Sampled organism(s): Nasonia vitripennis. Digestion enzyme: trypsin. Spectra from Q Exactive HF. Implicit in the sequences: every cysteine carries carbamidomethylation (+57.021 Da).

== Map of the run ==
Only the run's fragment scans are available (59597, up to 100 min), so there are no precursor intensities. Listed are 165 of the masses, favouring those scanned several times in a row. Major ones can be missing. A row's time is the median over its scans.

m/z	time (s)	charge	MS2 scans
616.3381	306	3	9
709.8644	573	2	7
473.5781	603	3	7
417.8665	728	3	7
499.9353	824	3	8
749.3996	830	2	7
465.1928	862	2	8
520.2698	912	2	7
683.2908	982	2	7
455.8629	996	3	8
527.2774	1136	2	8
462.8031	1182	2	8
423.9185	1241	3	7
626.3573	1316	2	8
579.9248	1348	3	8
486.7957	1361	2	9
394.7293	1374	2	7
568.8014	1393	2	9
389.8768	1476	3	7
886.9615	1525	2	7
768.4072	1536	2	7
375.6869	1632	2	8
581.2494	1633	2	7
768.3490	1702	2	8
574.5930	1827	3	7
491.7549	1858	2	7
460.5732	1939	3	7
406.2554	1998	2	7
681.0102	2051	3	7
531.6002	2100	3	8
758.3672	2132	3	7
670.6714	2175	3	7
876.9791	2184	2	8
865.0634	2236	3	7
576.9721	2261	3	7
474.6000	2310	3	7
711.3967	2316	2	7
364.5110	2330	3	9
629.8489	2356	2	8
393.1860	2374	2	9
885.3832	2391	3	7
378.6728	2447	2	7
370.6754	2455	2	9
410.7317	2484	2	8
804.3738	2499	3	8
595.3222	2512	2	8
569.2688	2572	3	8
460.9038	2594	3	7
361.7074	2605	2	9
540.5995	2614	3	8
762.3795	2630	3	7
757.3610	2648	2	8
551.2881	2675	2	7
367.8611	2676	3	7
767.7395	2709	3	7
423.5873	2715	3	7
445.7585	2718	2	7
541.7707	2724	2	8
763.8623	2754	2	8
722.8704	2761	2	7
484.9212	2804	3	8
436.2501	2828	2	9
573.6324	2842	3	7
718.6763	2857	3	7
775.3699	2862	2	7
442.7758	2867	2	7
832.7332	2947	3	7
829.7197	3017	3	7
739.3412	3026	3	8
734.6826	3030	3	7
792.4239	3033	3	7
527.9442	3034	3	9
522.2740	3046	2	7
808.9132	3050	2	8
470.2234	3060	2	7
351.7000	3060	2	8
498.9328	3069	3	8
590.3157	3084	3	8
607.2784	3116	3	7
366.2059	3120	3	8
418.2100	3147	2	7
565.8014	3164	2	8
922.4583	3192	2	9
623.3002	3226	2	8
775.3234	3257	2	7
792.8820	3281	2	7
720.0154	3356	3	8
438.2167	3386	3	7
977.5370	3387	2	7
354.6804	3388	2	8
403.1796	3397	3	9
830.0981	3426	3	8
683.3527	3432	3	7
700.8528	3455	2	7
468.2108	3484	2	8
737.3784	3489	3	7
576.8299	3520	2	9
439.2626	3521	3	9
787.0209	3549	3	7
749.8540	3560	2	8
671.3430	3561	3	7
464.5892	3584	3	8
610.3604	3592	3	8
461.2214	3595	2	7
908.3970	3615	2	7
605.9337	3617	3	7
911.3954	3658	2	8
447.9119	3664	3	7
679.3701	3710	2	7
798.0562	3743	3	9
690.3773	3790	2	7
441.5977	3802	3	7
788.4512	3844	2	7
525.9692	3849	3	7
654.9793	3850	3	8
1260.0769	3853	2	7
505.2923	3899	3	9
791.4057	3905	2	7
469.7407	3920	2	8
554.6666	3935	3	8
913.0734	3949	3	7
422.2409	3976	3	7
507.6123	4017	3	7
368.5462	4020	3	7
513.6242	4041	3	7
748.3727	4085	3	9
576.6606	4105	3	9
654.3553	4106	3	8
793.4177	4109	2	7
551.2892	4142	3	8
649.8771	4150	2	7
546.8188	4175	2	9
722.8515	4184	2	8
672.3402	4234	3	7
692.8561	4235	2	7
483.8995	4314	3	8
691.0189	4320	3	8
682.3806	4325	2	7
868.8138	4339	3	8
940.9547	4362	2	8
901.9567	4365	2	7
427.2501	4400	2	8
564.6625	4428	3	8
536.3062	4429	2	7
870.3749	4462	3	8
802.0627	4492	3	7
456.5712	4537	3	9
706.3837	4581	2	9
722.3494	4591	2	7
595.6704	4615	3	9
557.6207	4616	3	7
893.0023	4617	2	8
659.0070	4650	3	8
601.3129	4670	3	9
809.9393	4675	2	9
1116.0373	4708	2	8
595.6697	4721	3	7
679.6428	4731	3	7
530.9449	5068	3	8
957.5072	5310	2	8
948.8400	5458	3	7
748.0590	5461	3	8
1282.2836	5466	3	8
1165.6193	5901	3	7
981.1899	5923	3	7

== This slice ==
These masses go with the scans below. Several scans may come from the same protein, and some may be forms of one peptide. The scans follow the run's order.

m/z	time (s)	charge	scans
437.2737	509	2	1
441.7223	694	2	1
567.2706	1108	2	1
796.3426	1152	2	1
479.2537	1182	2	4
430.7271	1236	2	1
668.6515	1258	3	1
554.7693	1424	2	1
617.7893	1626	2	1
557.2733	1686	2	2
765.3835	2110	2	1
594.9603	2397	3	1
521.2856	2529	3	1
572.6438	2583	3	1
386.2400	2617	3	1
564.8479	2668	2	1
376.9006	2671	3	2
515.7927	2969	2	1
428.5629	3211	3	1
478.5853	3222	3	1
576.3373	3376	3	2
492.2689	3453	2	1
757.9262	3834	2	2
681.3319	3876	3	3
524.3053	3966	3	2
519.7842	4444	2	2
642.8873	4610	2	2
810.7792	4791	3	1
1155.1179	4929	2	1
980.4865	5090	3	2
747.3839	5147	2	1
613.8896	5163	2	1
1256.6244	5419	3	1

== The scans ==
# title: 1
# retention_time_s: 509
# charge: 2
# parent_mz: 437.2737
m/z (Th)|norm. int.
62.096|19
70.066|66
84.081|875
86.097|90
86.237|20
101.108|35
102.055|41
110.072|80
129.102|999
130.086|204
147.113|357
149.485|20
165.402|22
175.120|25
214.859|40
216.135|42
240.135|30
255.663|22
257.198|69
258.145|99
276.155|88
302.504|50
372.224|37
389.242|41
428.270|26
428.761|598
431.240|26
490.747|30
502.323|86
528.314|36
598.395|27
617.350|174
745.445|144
Top candidate: KKDILEK (prob. 99%)
Assignments:
147.11 → y1
276.16 → y2
389.24 → y3
502.32 → y4
617.35 → y5
745.45 → y6
257.20 → b2
372.22 → b3
598.40 → b5
129.10 → y1-18
130.09 → y1-17
258.15 → y2-18
101.11 → a1
428.27 → prec-18(2+)
428.76 → prec-17(2+)
84.08 → K-17 immonium
86.10 → L/I immonium
102.06 → E immonium

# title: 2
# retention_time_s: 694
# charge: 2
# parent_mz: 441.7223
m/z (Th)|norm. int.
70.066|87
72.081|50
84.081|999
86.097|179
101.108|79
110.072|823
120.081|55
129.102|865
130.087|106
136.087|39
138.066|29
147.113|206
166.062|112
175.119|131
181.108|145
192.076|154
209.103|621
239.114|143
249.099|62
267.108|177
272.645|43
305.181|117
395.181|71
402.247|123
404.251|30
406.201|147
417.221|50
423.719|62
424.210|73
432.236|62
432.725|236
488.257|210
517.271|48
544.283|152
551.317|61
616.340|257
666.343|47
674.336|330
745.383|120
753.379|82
Top candidate: HEVDNLR (prob. 90%); else AHWANAGR (prob. 5%)
Assignments, assuming the first:
175.12 → y1
402.25 → y3
517.27 → y4
616.34 → y5
745.38 → y6
267.11 → b2
249.10 → b2-18
239.11 → a2
72.08 → V immonium
86.10 → L/I immonium
110.07 → H immonium
Further peaks fit a co-eluting peptide: KSDFVGTK, charge 2, m/z 441.24; its peaks: y1 147.11, y3 305.18, y4 404.25, y5 551.32, y6 666.34, y7 753.38

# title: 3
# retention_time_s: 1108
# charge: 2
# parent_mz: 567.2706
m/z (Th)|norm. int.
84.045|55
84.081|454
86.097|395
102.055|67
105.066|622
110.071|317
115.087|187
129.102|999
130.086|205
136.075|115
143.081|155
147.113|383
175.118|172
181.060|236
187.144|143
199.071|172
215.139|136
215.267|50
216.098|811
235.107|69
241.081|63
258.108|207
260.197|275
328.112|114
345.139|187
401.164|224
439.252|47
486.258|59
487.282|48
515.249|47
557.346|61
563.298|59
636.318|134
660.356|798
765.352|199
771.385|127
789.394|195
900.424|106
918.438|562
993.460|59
Top candidate: SQEEPTSDIK (prob. 99%)
Assignments:
147.11 → y1
260.20 → y2
563.30 → y5
660.36 → y6
789.39 → y7
918.44 → y8
216.10 → b2
345.14 → b3
129.10 → y1-18
130.09 → y1-17
771.39 → y7-18
900.42 → y8-18
199.07 → b2-17
328.11 → b3-17
258.11 → internal QE
401.16 → internal PTSD
84.05 → E-18 immonium
84.08 → K-17 immonium
86.10 → L/I immonium
102.06 → E immonium

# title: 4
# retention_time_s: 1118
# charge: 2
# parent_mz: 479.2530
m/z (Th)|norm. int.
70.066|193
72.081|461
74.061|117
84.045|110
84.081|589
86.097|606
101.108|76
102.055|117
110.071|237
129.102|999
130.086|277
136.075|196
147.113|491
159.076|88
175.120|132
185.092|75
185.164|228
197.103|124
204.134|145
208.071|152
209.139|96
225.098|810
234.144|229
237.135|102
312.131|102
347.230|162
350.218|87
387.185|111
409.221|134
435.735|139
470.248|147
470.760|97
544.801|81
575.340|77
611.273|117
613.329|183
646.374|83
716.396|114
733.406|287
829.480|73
Top candidate: SHSALDISK (prob. 99%)
Assignments:
147.11 → y1
234.14 → y2
347.23 → y3
575.34 → y5
646.37 → y6
733.41 → y7
435.74 → y8(2+)
225.10 → b2
312.13 → b3
611.27 → b6
129.10 → y1-18
130.09 → y1-17
197.10 → a2
470.25 → prec-18(2+)
159.08 → internal SA
387.19 → internal SALD
409.22 → internal HSAL
84.08 → K-17 immonium
86.10 → L/I immonium
101.11 → K immonium
110.07 → H immonium

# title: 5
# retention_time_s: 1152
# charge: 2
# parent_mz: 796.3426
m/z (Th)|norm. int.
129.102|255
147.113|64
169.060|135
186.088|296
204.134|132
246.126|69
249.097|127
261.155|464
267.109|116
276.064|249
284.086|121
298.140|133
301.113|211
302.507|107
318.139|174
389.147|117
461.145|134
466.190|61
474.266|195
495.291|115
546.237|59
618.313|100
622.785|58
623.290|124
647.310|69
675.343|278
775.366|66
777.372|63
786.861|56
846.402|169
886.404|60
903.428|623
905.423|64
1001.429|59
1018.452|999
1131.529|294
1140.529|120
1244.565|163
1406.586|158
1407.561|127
Top candidate: GQDCIDGGNGGSGGVGGK (prob. 99%)
Assignments:
147.11 → y1
204.13 → y2
261.16 → y3
474.27 → y6
618.31 → y8
675.34 → y9
846.40 → y11
903.43 → y12
1018.45 → y13
1131.53 → y14
1406.59 → y16
186.09 → b2
301.11 → b3
461.15 → b4
129.10 → y1-18
886.40 → y12-17
1001.43 → y13-17
169.06 → b2-17
284.09 → b3-17
276.06 → internal DC
389.15 → internal DCI

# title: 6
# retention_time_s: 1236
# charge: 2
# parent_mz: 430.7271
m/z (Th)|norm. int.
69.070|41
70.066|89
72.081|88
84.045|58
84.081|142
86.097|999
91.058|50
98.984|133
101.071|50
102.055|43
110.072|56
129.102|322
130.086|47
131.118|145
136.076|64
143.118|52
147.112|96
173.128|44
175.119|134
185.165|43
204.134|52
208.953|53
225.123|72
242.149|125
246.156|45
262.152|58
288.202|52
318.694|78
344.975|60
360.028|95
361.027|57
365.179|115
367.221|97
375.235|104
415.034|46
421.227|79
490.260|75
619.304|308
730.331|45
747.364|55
Top candidate: IQEDLSR (prob. 95%); else LQEDLSR (prob. 5%)
Assignments, assuming the first:
175.12 → y1
262.15 → y2
375.24 → y3
490.26 → y4
619.30 → y5
747.36 → y6
242.15 → b2
730.33 → y6-17
365.18 → y6-18(2+)
225.12 → b2-17
84.05 → E-18 immonium
86.10 → L/I immonium
101.07 → Q immonium
102.06 → E immonium

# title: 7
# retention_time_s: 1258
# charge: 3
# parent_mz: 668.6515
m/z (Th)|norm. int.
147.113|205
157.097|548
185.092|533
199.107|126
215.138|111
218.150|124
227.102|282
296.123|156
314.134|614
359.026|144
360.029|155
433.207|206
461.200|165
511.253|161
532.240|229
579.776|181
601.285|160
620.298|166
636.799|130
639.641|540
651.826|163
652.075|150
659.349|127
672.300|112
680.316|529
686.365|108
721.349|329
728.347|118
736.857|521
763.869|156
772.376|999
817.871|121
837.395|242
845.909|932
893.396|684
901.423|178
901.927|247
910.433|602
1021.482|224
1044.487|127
Top candidate: SPEFAISNHKGDTGTGGSGGK (prob. 99%)
Assignments:
147.11 → y1
620.30 → y8
721.35 → y9
893.40 → y11
1021.48 → y12
511.25 → y12(2+)
579.78 → y13(2+)
636.80 → y14(2+)
680.32 → y15(2+)
736.86 → y16(2+)
772.38 → y17(2+)
845.91 → y18(2+)
910.43 → y19(2+)
639.64 → y20(3+)
185.09 → b2
314.13 → b3
461.20 → b4
532.24 → b5
728.35 → y16-17(2+)
763.87 → y17-17(2+)
837.40 → y18-17(2+)
901.42 → y19-18(2+)
296.12 → b3-18
157.10 → a2
433.21 → a4
199.11 → internal PE-28
227.10 → internal PE
901.93 → y19-18(2+) iso1

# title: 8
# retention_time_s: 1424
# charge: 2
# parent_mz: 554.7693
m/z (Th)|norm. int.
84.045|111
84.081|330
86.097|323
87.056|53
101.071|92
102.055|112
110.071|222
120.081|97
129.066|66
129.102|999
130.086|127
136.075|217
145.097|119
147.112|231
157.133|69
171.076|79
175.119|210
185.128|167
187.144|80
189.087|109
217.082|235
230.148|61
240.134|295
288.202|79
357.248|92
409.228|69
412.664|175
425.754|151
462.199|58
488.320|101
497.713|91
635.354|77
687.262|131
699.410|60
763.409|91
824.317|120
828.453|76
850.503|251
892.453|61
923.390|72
Top candidate: TDEQM(+15.99)TVLR (prob. 99%)
Assignments:
175.12 → y1
288.20 → y2
488.32 → y4
635.35 → y5
763.41 → y6
892.45 → y7
217.08 → b2
699.41 → y6-64
828.45 → y7-64
189.09 → a2
84.05 → E-18 immonium
86.10 → L/I immonium
101.07 → Q immonium
102.06 → E immonium

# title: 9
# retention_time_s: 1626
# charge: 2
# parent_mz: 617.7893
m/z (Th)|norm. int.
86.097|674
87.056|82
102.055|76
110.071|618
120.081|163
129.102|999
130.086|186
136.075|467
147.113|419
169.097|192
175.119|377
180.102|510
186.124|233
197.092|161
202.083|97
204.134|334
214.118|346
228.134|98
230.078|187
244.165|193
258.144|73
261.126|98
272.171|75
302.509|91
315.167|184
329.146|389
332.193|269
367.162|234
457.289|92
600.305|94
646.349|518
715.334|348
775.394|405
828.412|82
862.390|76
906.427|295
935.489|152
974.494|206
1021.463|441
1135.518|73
Top candidate: VNDMESNLQGK (prob. 99%)
Assignments:
147.11 → y1
204.13 → y2
332.19 → y3
646.35 → y6
775.39 → y7
906.43 → y8
1021.46 → y9
214.12 → b2
329.15 → b3
129.10 → y1-18
130.09 → y1-17
315.17 → y3-17
197.09 → b2-17
186.12 → a2
202.08 → internal SN
228.13 → internal NL
230.08 → internal ND
86.10 → L/I immonium
87.06 → N immonium
102.06 → E immonium

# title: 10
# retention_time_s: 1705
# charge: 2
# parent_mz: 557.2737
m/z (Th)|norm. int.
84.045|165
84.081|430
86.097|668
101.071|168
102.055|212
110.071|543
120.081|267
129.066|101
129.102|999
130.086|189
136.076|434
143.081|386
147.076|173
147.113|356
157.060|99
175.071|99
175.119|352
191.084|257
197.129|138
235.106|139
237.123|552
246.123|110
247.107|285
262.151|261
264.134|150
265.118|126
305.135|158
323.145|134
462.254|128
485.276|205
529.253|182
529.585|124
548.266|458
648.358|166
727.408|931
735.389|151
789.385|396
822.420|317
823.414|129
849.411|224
Top candidate: QYSSSVDSLK (prob. 99%)
Assignments:
147.11 → y1
462.25 → y4
648.36 → y6
735.39 → y7
822.42 → y8
129.10 → y1-18
130.09 → y1-17
101.07 → a1
264.13 → a2
548.27 → prec-18(2+)
84.05 → Q-17 immonium
84.08 → K-17 immonium
86.10 → L/I immonium
136.08 → Y immonium

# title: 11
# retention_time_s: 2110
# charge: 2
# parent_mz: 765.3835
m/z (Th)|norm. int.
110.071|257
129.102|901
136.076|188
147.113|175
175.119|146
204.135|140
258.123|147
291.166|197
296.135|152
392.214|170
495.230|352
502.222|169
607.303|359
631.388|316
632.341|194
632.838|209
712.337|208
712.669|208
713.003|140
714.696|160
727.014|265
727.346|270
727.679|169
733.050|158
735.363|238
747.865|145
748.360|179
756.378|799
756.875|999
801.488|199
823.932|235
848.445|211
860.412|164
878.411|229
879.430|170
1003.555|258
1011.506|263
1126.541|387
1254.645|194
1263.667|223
Top candidate: QFKDYLQSQTSGK (prob. 99%)
Assignments:
147.11 → y1
204.14 → y2
291.17 → y3
392.21 → y4
607.30 → y6
735.36 → y7
848.45 → y8
1011.51 → y9
1126.54 → y10
1254.65 → y11
129.10 → y1-18
258.12 → b2-18
756.38 → prec-18(2+)
756.88 → prec-17(2+)
136.08 → Y immonium

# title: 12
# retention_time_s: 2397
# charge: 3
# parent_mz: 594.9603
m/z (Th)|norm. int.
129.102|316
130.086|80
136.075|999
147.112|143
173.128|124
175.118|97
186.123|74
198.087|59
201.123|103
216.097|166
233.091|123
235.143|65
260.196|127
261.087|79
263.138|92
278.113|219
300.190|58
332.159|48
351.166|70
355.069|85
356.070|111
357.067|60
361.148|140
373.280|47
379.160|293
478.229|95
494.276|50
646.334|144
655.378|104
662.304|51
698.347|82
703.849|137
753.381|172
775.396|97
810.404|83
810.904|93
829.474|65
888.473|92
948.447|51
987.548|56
Top candidate: YNVDSSCKDNNLIIK (prob. 99%)
Assignments:
147.11 → y1
260.20 → y2
373.28 → y3
829.47 → y7
646.33 → y11(2+)
703.85 → y12(2+)
753.38 → y13(2+)
810.40 → y14(2+)
278.11 → b2
129.10 → y1-18
130.09 → y1-17
261.09 → b2-17
136.08 → Y immonium
810.90 → y14(2+) iso1

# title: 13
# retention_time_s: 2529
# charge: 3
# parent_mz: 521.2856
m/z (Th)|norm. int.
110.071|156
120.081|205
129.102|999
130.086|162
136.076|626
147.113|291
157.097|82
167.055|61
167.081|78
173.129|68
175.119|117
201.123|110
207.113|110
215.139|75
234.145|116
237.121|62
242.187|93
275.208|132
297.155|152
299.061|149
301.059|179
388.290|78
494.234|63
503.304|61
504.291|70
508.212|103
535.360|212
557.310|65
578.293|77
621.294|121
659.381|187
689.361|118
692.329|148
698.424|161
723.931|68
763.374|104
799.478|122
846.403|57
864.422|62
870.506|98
Top candidate: SPAHDIAATYFIKK (prob. 99%)
Assignments:
147.11 → y1
275.21 → y2
388.29 → y3
535.36 → y4
698.42 → y5
799.48 → y6
870.51 → y7
508.21 → b5
621.29 → b6
692.33 → b7
763.37 → b8
864.42 → b9
129.10 → y1-18
130.09 → y1-17
167.08 → b2-18
846.40 → b9-18
157.10 → a2
242.19 → internal IK
110.07 → H immonium
120.08 → F immonium
136.08 → Y immonium

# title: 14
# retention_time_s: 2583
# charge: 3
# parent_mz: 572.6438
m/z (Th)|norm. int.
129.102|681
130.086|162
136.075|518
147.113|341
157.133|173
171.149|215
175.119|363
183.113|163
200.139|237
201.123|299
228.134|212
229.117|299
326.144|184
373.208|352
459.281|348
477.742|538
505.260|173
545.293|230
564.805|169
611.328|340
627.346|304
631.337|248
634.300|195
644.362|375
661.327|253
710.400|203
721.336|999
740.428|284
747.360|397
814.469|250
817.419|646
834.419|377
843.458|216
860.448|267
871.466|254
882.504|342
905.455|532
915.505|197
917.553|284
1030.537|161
Top candidate: LKDVGNIAAISEEQTK (prob. 99%)
Assignments:
147.11 → y1
505.26 → y4
634.30 → y5
721.34 → y6
834.42 → y7
905.46 → y8
545.29 → y10(2+)
627.35 → b6
740.43 → b7
882.50 → b9
129.10 → y1-18
130.09 → y1-17
Further peaks fit a co-eluting peptide: LDTGLVATPEK, charge 2, m/z 572.32; its peaks: b2 229.12, y3 373.21, y6 644.36, y8 814.47, y10 1030.54

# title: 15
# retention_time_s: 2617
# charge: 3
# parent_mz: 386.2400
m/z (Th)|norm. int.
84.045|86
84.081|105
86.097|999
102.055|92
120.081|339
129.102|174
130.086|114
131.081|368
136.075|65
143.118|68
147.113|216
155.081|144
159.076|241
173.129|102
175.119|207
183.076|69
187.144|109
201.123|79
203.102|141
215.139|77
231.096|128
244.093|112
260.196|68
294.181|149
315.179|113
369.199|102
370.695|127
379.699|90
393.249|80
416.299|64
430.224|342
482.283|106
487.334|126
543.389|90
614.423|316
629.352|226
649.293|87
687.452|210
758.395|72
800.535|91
Top candidate: INELSLAIKR (prob. 99%)
Assignments:
175.12 → y1
416.30 → y3
487.33 → y4
687.45 → y6
800.54 → y7
84.05 → E-18 immonium
84.08 → K-17 immonium
86.10 → L/I immonium
102.06 → E immonium

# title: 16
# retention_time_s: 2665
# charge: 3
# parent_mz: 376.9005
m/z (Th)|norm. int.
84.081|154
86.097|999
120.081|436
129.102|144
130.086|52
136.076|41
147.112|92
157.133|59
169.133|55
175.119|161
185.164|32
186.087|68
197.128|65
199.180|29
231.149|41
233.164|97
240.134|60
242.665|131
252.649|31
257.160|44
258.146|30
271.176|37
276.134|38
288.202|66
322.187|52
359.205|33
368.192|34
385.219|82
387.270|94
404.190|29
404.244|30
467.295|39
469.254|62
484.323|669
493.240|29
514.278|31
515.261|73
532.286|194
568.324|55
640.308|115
Top candidate: KQQFLPVIR (prob. 99%)
Assignments:
175.12 → y1
288.20 → y2
387.27 → y3
484.32 → y4
242.67 → y4(2+)
257.16 → b2
385.22 → b3
532.29 → b4
271.18 → y2-17
467.30 → y4-17
240.13 → b2-17
120.08 → b2-18(2+)
368.19 → b3-17
514.28 → b4-18
515.26 → b4-17
169.13 → internal PV-28
197.13 → internal PV
276.13 → internal QF
404.19 → internal QQF
84.08 → K-17 immonium
86.10 → L/I immonium

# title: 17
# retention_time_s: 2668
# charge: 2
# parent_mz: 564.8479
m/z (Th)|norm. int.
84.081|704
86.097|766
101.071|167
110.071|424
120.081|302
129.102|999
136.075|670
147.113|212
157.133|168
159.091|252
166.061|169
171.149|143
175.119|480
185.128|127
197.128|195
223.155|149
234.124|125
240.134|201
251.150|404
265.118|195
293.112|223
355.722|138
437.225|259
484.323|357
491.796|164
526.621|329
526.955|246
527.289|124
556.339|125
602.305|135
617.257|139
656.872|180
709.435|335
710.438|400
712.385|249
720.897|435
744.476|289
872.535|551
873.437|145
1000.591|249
Top candidate: KQQFLPVIR (prob. 99%)
Assignments:
175.12 → y1
484.32 → y4
744.48 → y6
872.54 → y7
1000.59 → y8
240.13 → b2-17
556.34 → prec-17(2+)
84.08 → K-17 immonium
86.10 → L/I immonium
101.07 → Q immonium
120.08 → F immonium

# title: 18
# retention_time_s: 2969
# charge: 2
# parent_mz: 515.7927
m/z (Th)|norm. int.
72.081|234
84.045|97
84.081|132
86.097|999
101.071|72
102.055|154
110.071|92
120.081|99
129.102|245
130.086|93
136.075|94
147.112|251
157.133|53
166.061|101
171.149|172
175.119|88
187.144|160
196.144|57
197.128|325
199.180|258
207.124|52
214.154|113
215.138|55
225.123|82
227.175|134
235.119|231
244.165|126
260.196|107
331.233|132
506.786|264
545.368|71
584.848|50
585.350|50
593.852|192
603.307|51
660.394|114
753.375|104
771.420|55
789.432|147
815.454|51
Top candidate: QLEDTLALK (prob. 99%)
Assignments:
147.11 → y1
260.20 → y2
331.23 → y3
545.37 → y5
660.39 → y6
789.43 → y7
129.10 → y1-18
130.09 → y1-17
771.42 → y7-18
225.12 → b2-17
753.38 → b7-18
101.07 → a1
214.15 → a2
506.79 → prec-18(2+)
187.14 → internal TL-28
197.13 → internal TL-18
215.14 → internal TL
84.05 → E-18 immonium
84.08 → K-17 immonium
86.10 → L/I immonium
102.06 → E immonium

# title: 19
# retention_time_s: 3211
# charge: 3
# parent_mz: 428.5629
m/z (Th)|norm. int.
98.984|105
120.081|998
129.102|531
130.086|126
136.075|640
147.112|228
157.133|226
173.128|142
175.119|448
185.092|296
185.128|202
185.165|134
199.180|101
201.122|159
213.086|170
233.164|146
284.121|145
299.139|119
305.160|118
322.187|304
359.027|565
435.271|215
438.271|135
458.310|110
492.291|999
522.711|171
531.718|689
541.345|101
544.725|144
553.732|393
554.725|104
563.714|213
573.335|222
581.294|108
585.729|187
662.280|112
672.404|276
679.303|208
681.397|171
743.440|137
Top candidate: DGKYTNIGLFR (prob. 99%)
Assignments:
175.12 → y1
322.19 → y2
435.27 → y3
492.29 → y4
679.30 → b6
305.16 → y2-17
284.12 → b3-17
662.28 → b6-17
120.08 → F immonium
136.08 → Y immonium
Further peaks fit a co-eluting peptide: LAVDAVLR, charge 2, m/z 428.77; its peaks: b2 185.13, y4 458.31, y5 573.34, y6 672.40, y7 743.44

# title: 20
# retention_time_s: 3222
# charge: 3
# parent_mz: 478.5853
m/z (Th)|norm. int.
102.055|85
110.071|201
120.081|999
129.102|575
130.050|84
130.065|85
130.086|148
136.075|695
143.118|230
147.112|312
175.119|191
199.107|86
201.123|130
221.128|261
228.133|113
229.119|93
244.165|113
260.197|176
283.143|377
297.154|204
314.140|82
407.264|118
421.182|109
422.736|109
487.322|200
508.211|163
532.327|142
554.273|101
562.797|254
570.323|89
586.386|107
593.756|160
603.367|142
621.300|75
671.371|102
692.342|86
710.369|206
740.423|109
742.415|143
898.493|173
Compared with scan 13, this peptide measures about 128.10 Da lighter. Recurring here: scan 13's b5, b6, b7 and y1. Moved by the same mass: scan 13's y4 to 407.26 (y3 here), y5 to 570.32 (y4 here), y6 to 671.37 (y5 here), y7 to 742.42 (y6 here).
Top candidate: SPAHDIAATYFIK (prob. 99%)
Assignments:
147.11 → y1
260.20 → y2
407.26 → y3
570.32 → y4
671.37 → y5
742.42 → y6
508.21 → b5
621.30 → b6
692.34 → b7
129.10 → y1-18
130.09 → y1-17
228.13 → a3
201.12 → internal DI-28
229.12 → internal DI
421.18 → internal PAHD
110.07 → H immonium
120.08 → F immonium
136.08 → Y immonium

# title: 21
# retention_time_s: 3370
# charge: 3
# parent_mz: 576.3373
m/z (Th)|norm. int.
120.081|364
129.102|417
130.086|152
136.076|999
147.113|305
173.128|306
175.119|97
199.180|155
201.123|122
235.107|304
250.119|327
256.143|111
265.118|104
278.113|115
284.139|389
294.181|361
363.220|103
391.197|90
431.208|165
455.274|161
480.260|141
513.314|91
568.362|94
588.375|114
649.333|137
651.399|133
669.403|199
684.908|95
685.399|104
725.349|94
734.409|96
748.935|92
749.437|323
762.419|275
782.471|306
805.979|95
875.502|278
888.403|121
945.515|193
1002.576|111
Top candidate: RGQLLTLYGHSLQLK (prob. 99%)
Assignments:
147.11 → y1
588.38 → y5
363.22 → y6(2+)
945.52 → y8
455.27 → b4
568.36 → b5
669.40 → b6
1002.58 → b9
734.41 → b13(2+)
129.10 → y1-18
130.09 → y1-17
684.91 → y12-17(2+)
748.94 → y13-17(2+)
651.40 → b6-18
136.08 → Y immonium
Further peaks fit a co-eluting peptide: NYLLCTLQK, charge 2, m/z 576.81; its peaks: b2 278.11, b3 391.20, y5 649.33, y6 762.42, y7 875.50

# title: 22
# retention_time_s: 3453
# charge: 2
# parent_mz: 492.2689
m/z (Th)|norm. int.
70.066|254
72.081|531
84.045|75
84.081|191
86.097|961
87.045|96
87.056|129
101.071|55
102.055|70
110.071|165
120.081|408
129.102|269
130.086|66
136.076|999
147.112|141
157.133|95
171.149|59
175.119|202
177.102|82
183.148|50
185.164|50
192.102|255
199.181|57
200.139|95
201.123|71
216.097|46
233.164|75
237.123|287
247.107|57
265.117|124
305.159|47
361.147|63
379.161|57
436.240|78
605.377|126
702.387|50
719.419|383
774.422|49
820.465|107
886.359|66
Top candidate: YTNIGLFR (prob. 99%)
Assignments:
175.12 → y1
605.38 → y5
719.42 → y6
820.47 → y7
265.12 → b2
379.16 → b3
305.16 → y2-17
702.39 → y6-17
247.11 → b2-18
361.15 → b3-18
237.12 → a2
216.10 → internal TN
86.10 → L/I immonium
87.06 → N immonium
120.08 → F immonium
136.08 → Y immonium

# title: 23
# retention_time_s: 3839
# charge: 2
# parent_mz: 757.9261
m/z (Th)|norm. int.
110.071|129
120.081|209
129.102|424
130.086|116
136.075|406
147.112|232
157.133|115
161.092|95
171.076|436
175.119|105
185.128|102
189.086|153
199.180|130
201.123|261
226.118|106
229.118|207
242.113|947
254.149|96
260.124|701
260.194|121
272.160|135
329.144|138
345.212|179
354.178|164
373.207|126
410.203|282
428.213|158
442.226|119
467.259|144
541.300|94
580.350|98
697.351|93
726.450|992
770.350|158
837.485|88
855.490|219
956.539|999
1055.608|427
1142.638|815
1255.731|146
Top candidate: TSALSVTEPQQLLK (prob. 99%)
Assignments:
147.11 → y1
260.19 → y2
726.45 → y6
855.49 → y7
956.54 → y8
1055.61 → y9
1142.64 → y10
1255.73 → y11
189.09 → b2
260.12 → b3
373.21 → b4
129.10 → y1-18
130.09 → y1-17
837.49 → y7-18
171.08 → b2-18
242.11 → b3-18
442.23 → b5-18
541.30 → b6-18
161.09 → a2
345.21 → a4
157.13 → internal AL-28
185.13 → internal AL
201.12 → internal LS
226.12 → internal PQ
254.15 → internal SAL-18
272.16 → internal SAL
354.18 → internal PQQ
467.26 → internal PQQL

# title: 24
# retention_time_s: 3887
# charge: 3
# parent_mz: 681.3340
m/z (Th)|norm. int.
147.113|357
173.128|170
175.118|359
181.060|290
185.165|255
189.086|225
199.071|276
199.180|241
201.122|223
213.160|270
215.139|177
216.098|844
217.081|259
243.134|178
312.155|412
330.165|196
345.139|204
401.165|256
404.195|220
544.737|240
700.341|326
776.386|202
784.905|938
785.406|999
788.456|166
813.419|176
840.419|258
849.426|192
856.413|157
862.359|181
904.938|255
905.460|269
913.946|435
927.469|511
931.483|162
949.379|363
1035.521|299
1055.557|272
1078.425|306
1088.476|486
Relative to scan 3, the neutral mass is about 908.45 Da heavier. The peaks in common include scan 3's b2 and b3. Shifted by that mass: that scan's y1 to 1055.56 (y8 here).
Top candidate: SQEEPTSDIKNLYNTFR (prob. 99%)
Assignments:
175.12 → y1
700.34 → y5
813.42 → y6
927.47 → y7
1055.56 → y8
784.91 → y13(2+)
849.43 → y14(2+)
913.95 → y15(2+)
216.10 → b2
345.14 → b3
776.39 → y13-17(2+)
840.42 → y14-18(2+)
904.94 → y15-18(2+)
199.07 → b2-17
189.09 → internal TS
401.17 → internal PTSD
785.41 → y13(2+) iso1

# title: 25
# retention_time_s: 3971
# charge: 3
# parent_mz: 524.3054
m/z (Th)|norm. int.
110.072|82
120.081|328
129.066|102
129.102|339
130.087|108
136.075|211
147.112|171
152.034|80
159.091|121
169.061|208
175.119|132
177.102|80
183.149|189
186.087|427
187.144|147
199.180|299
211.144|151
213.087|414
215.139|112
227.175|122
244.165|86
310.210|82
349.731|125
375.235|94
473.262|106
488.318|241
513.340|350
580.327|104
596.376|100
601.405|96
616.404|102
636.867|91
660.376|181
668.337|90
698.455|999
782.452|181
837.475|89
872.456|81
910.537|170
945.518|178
Top candidate: GQLLTLYGHSLQLK (prob. 90%)
Assignments:
147.11 → y1
782.45 → y7
945.52 → y8
473.26 → y8(2+)
580.33 → y10(2+)
636.87 → y11(2+)
186.09 → b2
129.10 → y1-18
130.09 → y1-17
169.06 → b2-17
110.07 → H immonium
136.08 → Y immonium
Further peaks fit a co-eluting peptide: KLASIM(+15.99)PDPLLSLR, charge 3, m/z 523.97; its peaks: y1 175.12, y3 375.24, y4 488.32, b5 513.34, y5 601.41, b6 660.38, y6 698.46, b8 872.46, y8 910.54

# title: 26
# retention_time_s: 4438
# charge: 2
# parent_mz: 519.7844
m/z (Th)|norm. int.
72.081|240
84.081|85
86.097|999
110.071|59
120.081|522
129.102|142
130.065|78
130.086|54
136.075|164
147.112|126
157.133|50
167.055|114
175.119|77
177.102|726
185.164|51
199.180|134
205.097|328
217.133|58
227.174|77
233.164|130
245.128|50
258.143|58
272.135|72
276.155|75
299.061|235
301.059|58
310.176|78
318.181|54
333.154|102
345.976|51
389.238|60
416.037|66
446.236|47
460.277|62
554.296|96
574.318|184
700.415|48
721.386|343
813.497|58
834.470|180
Top candidate: GFLFNALEK (prob. 99%)
Assignments:
147.11 → y1
276.16 → y2
389.24 → y3
460.28 → y4
574.32 → y5
721.39 → y6
834.47 → y7
205.10 → b2
318.18 → b3
129.10 → y1-18
130.09 → y1-17
258.14 → y2-18
177.10 → a2
333.15 → internal FNA
446.24 → internal LFNA
84.08 → K-17 immonium
86.10 → L/I immonium
120.08 → F immonium

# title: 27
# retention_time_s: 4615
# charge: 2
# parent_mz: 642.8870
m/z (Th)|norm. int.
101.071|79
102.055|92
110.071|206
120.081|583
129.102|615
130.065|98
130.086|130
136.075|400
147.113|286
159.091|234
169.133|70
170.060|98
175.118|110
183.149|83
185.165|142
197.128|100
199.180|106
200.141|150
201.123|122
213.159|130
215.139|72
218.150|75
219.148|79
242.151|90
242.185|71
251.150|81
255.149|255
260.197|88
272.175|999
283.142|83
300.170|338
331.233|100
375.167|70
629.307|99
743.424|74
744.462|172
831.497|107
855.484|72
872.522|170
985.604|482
Top candidate: WIIQSNLVLAK (prob. 99%)
Assignments:
147.11 → y1
218.15 → y2
331.23 → y3
744.46 → y7
872.52 → y8
985.60 → y9
300.17 → b2
855.48 → b7
129.10 → y1-18
130.09 → y1-17
200.14 → y2-18
201.12 → y2-17
272.18 → a2
185.17 → internal LV-28
213.16 → internal LV
242.15 → internal IQ
101.07 → Q immonium
159.09 → W immonium

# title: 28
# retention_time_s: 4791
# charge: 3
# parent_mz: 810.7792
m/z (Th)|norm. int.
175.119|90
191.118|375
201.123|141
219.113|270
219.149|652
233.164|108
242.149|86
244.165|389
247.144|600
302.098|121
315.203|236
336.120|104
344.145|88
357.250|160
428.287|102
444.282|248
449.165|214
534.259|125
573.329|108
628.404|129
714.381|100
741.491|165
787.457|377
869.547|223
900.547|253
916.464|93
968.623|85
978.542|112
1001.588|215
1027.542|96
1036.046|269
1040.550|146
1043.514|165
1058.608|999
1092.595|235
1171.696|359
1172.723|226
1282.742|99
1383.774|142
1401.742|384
Top candidate: VFIDTDLDKTGEQVQLSIIAPK (prob. 99%)
Assignments:
244.17 → y2
315.20 → y3
428.29 → y4
628.40 → y6
741.49 → y7
869.55 → y8
968.62 → y9
1282.74 → y12
1383.77 → y13
978.54 → y18(2+)
1036.05 → y19(2+)
1092.60 → y20(2+)
247.14 → b2
1027.54 → y19-17(2+)
219.15 → a2
344.15 → internal DLD
Further peaks fit a co-eluting peptide: FANDIGTITLESPIK, charge 2, m/z 809.94; its peaks: b2 219.11, y3 357.25, y4 444.28, y5 573.33, y7 787.46, y8 900.55, y9 1001.59, y10 1058.61, y11 1171.70

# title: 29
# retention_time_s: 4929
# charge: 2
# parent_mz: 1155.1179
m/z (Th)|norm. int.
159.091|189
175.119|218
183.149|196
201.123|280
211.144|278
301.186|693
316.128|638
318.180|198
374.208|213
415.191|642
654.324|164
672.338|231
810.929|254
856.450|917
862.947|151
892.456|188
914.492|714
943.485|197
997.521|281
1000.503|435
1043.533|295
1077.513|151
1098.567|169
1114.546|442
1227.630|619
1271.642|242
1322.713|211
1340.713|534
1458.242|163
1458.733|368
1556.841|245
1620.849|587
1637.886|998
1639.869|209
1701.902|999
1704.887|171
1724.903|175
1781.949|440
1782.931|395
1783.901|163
Top candidate: WEVIGSPSIILNGSPGSSLNPGK (prob. 90%)
Assignments:
301.19 → y3
856.45 → y9
943.49 → y10
1000.50 → y11
1114.55 → y12
1227.63 → y13
1340.71 → y14
1637.89 → y17
1724.90 → y18
1781.95 → y19
316.13 → b2
672.34 → b6
1322.71 → y14-18
1620.85 → y17-17
810.93 → y17-17(2+)
654.32 → b6-18
201.12 → internal SI
159.09 → W immonium

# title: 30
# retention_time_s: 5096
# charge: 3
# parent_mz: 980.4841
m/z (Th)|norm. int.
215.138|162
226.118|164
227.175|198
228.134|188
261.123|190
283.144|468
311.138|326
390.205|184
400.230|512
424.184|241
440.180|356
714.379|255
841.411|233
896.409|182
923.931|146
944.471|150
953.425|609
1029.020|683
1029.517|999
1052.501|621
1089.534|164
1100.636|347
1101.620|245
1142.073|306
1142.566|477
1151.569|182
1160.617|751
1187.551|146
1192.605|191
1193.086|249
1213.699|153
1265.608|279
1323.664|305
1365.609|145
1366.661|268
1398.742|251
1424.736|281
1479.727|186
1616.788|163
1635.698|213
Top candidate: TSNVM(+15.99)KPTEWAQALTNVVGYLDDSQR (prob. 90%)
Assignments:
390.21 → y3
896.41 → y7
953.43 → y8
1052.50 → y9
1151.57 → y10
1265.61 → y11
1366.66 → y12
1479.73 → y13
944.47 → b17(2+)

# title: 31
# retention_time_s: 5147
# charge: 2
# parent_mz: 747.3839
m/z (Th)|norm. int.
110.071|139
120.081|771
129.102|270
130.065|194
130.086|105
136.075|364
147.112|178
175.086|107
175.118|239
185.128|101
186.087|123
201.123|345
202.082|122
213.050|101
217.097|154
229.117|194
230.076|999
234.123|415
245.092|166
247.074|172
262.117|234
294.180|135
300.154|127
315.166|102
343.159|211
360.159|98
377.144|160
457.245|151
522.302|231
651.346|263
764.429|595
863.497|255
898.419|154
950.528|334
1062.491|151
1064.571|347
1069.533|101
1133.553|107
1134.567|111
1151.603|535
Top candidate: DNLSNSVIESFLR (prob. 99%)
Assignments:
175.12 → y1
522.30 → y4
651.35 → y5
764.43 → y6
863.50 → y7
950.53 → y8
1064.57 → y9
1151.60 → y10
230.08 → b2
343.16 → b3
1134.57 → y10-17
213.05 → b2-17
202.08 → a2
315.17 → a3
201.12 → internal LS
120.08 → F immonium

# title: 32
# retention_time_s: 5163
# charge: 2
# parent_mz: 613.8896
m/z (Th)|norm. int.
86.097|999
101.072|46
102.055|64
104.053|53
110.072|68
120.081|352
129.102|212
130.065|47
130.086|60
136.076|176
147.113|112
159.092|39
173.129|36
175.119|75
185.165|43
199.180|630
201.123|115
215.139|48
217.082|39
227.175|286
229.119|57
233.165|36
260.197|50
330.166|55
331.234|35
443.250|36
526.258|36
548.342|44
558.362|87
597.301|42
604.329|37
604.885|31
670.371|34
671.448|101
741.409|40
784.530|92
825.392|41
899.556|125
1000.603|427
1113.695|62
Top candidate: ILTDLLNLALK (prob. 99%)
Assignments:
147.11 → y1
260.20 → y2
331.23 → y3
558.36 → y5
671.45 → y6
784.53 → y7
899.56 → y8
1000.60 → y9
1113.70 → y10
227.18 → b2
443.25 → b4
129.10 → y1-18
130.09 → y1-17
548.34 → y10-18(2+)
199.18 → a2
604.89 → prec-18(2+)
201.12 → internal DL-28
215.14 → internal LT
217.08 → internal TD
229.12 → internal DL
330.17 → internal LTD
86.10 → L/I immonium

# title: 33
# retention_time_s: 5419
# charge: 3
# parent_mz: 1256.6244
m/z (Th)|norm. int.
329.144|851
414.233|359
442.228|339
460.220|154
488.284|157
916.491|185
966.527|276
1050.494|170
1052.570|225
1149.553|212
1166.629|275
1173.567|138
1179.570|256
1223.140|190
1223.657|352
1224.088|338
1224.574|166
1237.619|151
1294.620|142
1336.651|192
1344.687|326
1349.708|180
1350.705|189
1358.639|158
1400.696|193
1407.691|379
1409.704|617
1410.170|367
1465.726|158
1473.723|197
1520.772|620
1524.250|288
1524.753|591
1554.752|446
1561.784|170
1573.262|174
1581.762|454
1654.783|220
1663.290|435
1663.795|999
Top candidate: VDNIYDTEENENGGITATLRPDESIVESIANFLK with an M+1 precursor (prob. 90%)
Assignments:
1349.71 → y12
1561.78 → y14
966.53 → y17(2+)
1052.57 → y19(2+)
1223.14 → y23(2+)
1344.69 → y25(2+)
1473.72 → y27(2+)
1524.25 → y28(2+)
1581.76 → y29(2+)
1663.29 → y30(2+)
329.14 → b3
442.23 → b4
1400.70 → y26-17(2+)
1573.26 → y29-17(2+)
1654.78 → y30-17(2+)
414.23 → a4
1350.71 → y12 iso1
1524.75 → y28(2+) iso1
1663.80 → y30(2+) iso1

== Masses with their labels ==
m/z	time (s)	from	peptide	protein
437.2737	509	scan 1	KKDILEK	G domain-containing protein (A0A7M7J2Y3)
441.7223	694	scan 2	HEVDNLR	G domain-containing protein (A0A7M7J2Y3)
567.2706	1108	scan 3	SQEEPTSDIK	G domain-containing protein (A0A7M7J2Y3)
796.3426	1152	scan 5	GQDCIDGGNGGSGGVGGK	G domain-containing protein (A0A7M7J2Y3)
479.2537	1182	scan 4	SHSALDISK	G domain-containing protein (A0A7M7J2Y3)
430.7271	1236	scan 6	IQEDLSR	G domain-containing protein (A0A7M7J2Y3)
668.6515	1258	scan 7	SPEFAISNHKGDTGTGGSGGK	G domain-containing protein (A0A7M7J2Y3)
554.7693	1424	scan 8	TDEQM(+15.99)TVLR	G domain-containing protein (A0A7M7J2Y3)
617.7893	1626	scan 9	VNDMESNLQGK	G domain-containing protein (A0A7M7J2Y3)
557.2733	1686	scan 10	QYSSSVDSLK	G domain-containing protein (A0A7M7J2Y3)
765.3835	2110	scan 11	QFKDYLQSQTSGK	G domain-containing protein (A0A7M7J2Y3)
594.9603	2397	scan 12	YNVDSSCKDNNLIIK	G domain-containing protein (A0A7M7J2Y3)
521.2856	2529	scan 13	SPAHDIAATYFIKK	G domain-containing protein (A0A7M7J2Y3)
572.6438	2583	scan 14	LKDVGNIAAISEEQTK	G domain-containing protein (A0A7M7J2Y3)
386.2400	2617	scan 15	INELSLAIKR	G domain-containing protein (A0A7M7J2Y3)
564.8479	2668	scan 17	KQQFLPVIR	G domain-containing protein (A0A7M7J2Y3)
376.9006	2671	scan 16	KQQFLPVIR	G domain-containing protein (A0A7M7J2Y3)
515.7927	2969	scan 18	QLEDTLALK	G domain-containing protein (A0A7M7J2Y3)
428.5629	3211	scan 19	DGKYTNIGLFR	G domain-containing protein (A0A7M7J2Y3)
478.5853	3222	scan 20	SPAHDIAATYFIK	G domain-containing protein (A0A7M7J2Y3)
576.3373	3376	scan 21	RGQLLTLYGHSLQLK	G domain-containing protein (A0A7M7J2Y3)
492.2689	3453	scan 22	YTNIGLFR	G domain-containing protein (A0A7M7J2Y3)
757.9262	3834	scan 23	TSALSVTEPQQLLK	G domain-containing protein (A0A7M7J2Y3)
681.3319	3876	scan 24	SQEEPTSDIKNLYNTFR	G domain-containing protein (A0A7M7J2Y3)
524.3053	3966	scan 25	GQLLTLYGHSLQLK	G domain-containing protein (A0A7M7J2Y3)
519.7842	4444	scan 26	GFLFNALEK	G domain-containing protein (A0A7M7J2Y3)
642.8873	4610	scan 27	WIIQSNLVLAK	G domain-containing protein (A0A7M7J2Y3)
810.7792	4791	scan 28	VFIDTDLDKTGEQVQLSIIAPK	G domain-containing protein (A0A7M7J2Y3)
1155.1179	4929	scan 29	WEVIGSPSIILNGSPGSSLNPGK	G domain-containing protein (A0A7M7J2Y3)
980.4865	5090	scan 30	TSNVM(+15.99)KPTEWAQALTNVVGYLDDSQR	G domain-containing protein (A0A7M7J2Y3)
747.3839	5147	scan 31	DNLSNSVIESFLR	G domain-containing protein (A0A7M7J2Y3)
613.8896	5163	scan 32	ILTDLLNLALK	G domain-containing protein (A0A7M7J2Y3)
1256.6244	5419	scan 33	VDNIYDTEENENGGITATLRPDESIVESIANFLK with an M+1 precursor	G domain-containing protein (A0A7M7J2Y3)

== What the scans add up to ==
- Scans 1, 2, 3, 4, 5, 6, 7, 8, 9, 10, 11, 12, 13, 14, 15, 16, 17, 18, 19, 20, 21, 22, 23, 24, 25, 26, 27, 28, 29, 30, 31, 32 and 33: 32 peptides of G domain-containing protein (107980959, A0A7M7J2Y3). These scans cover residues 119-132, 188-234, 253-263, 342-358, 369-382, 419-444, 467-476, 524-549, 577-621, 736-753, 768-788, 796-810, 873-885, 998-1013, 1075-1083, 1230-1236, 1279-1288, 1318-1337, 1360-1366, 1418-1435, 1476-1484, 1655-1663 and 1713-1721 of its 1907 residues.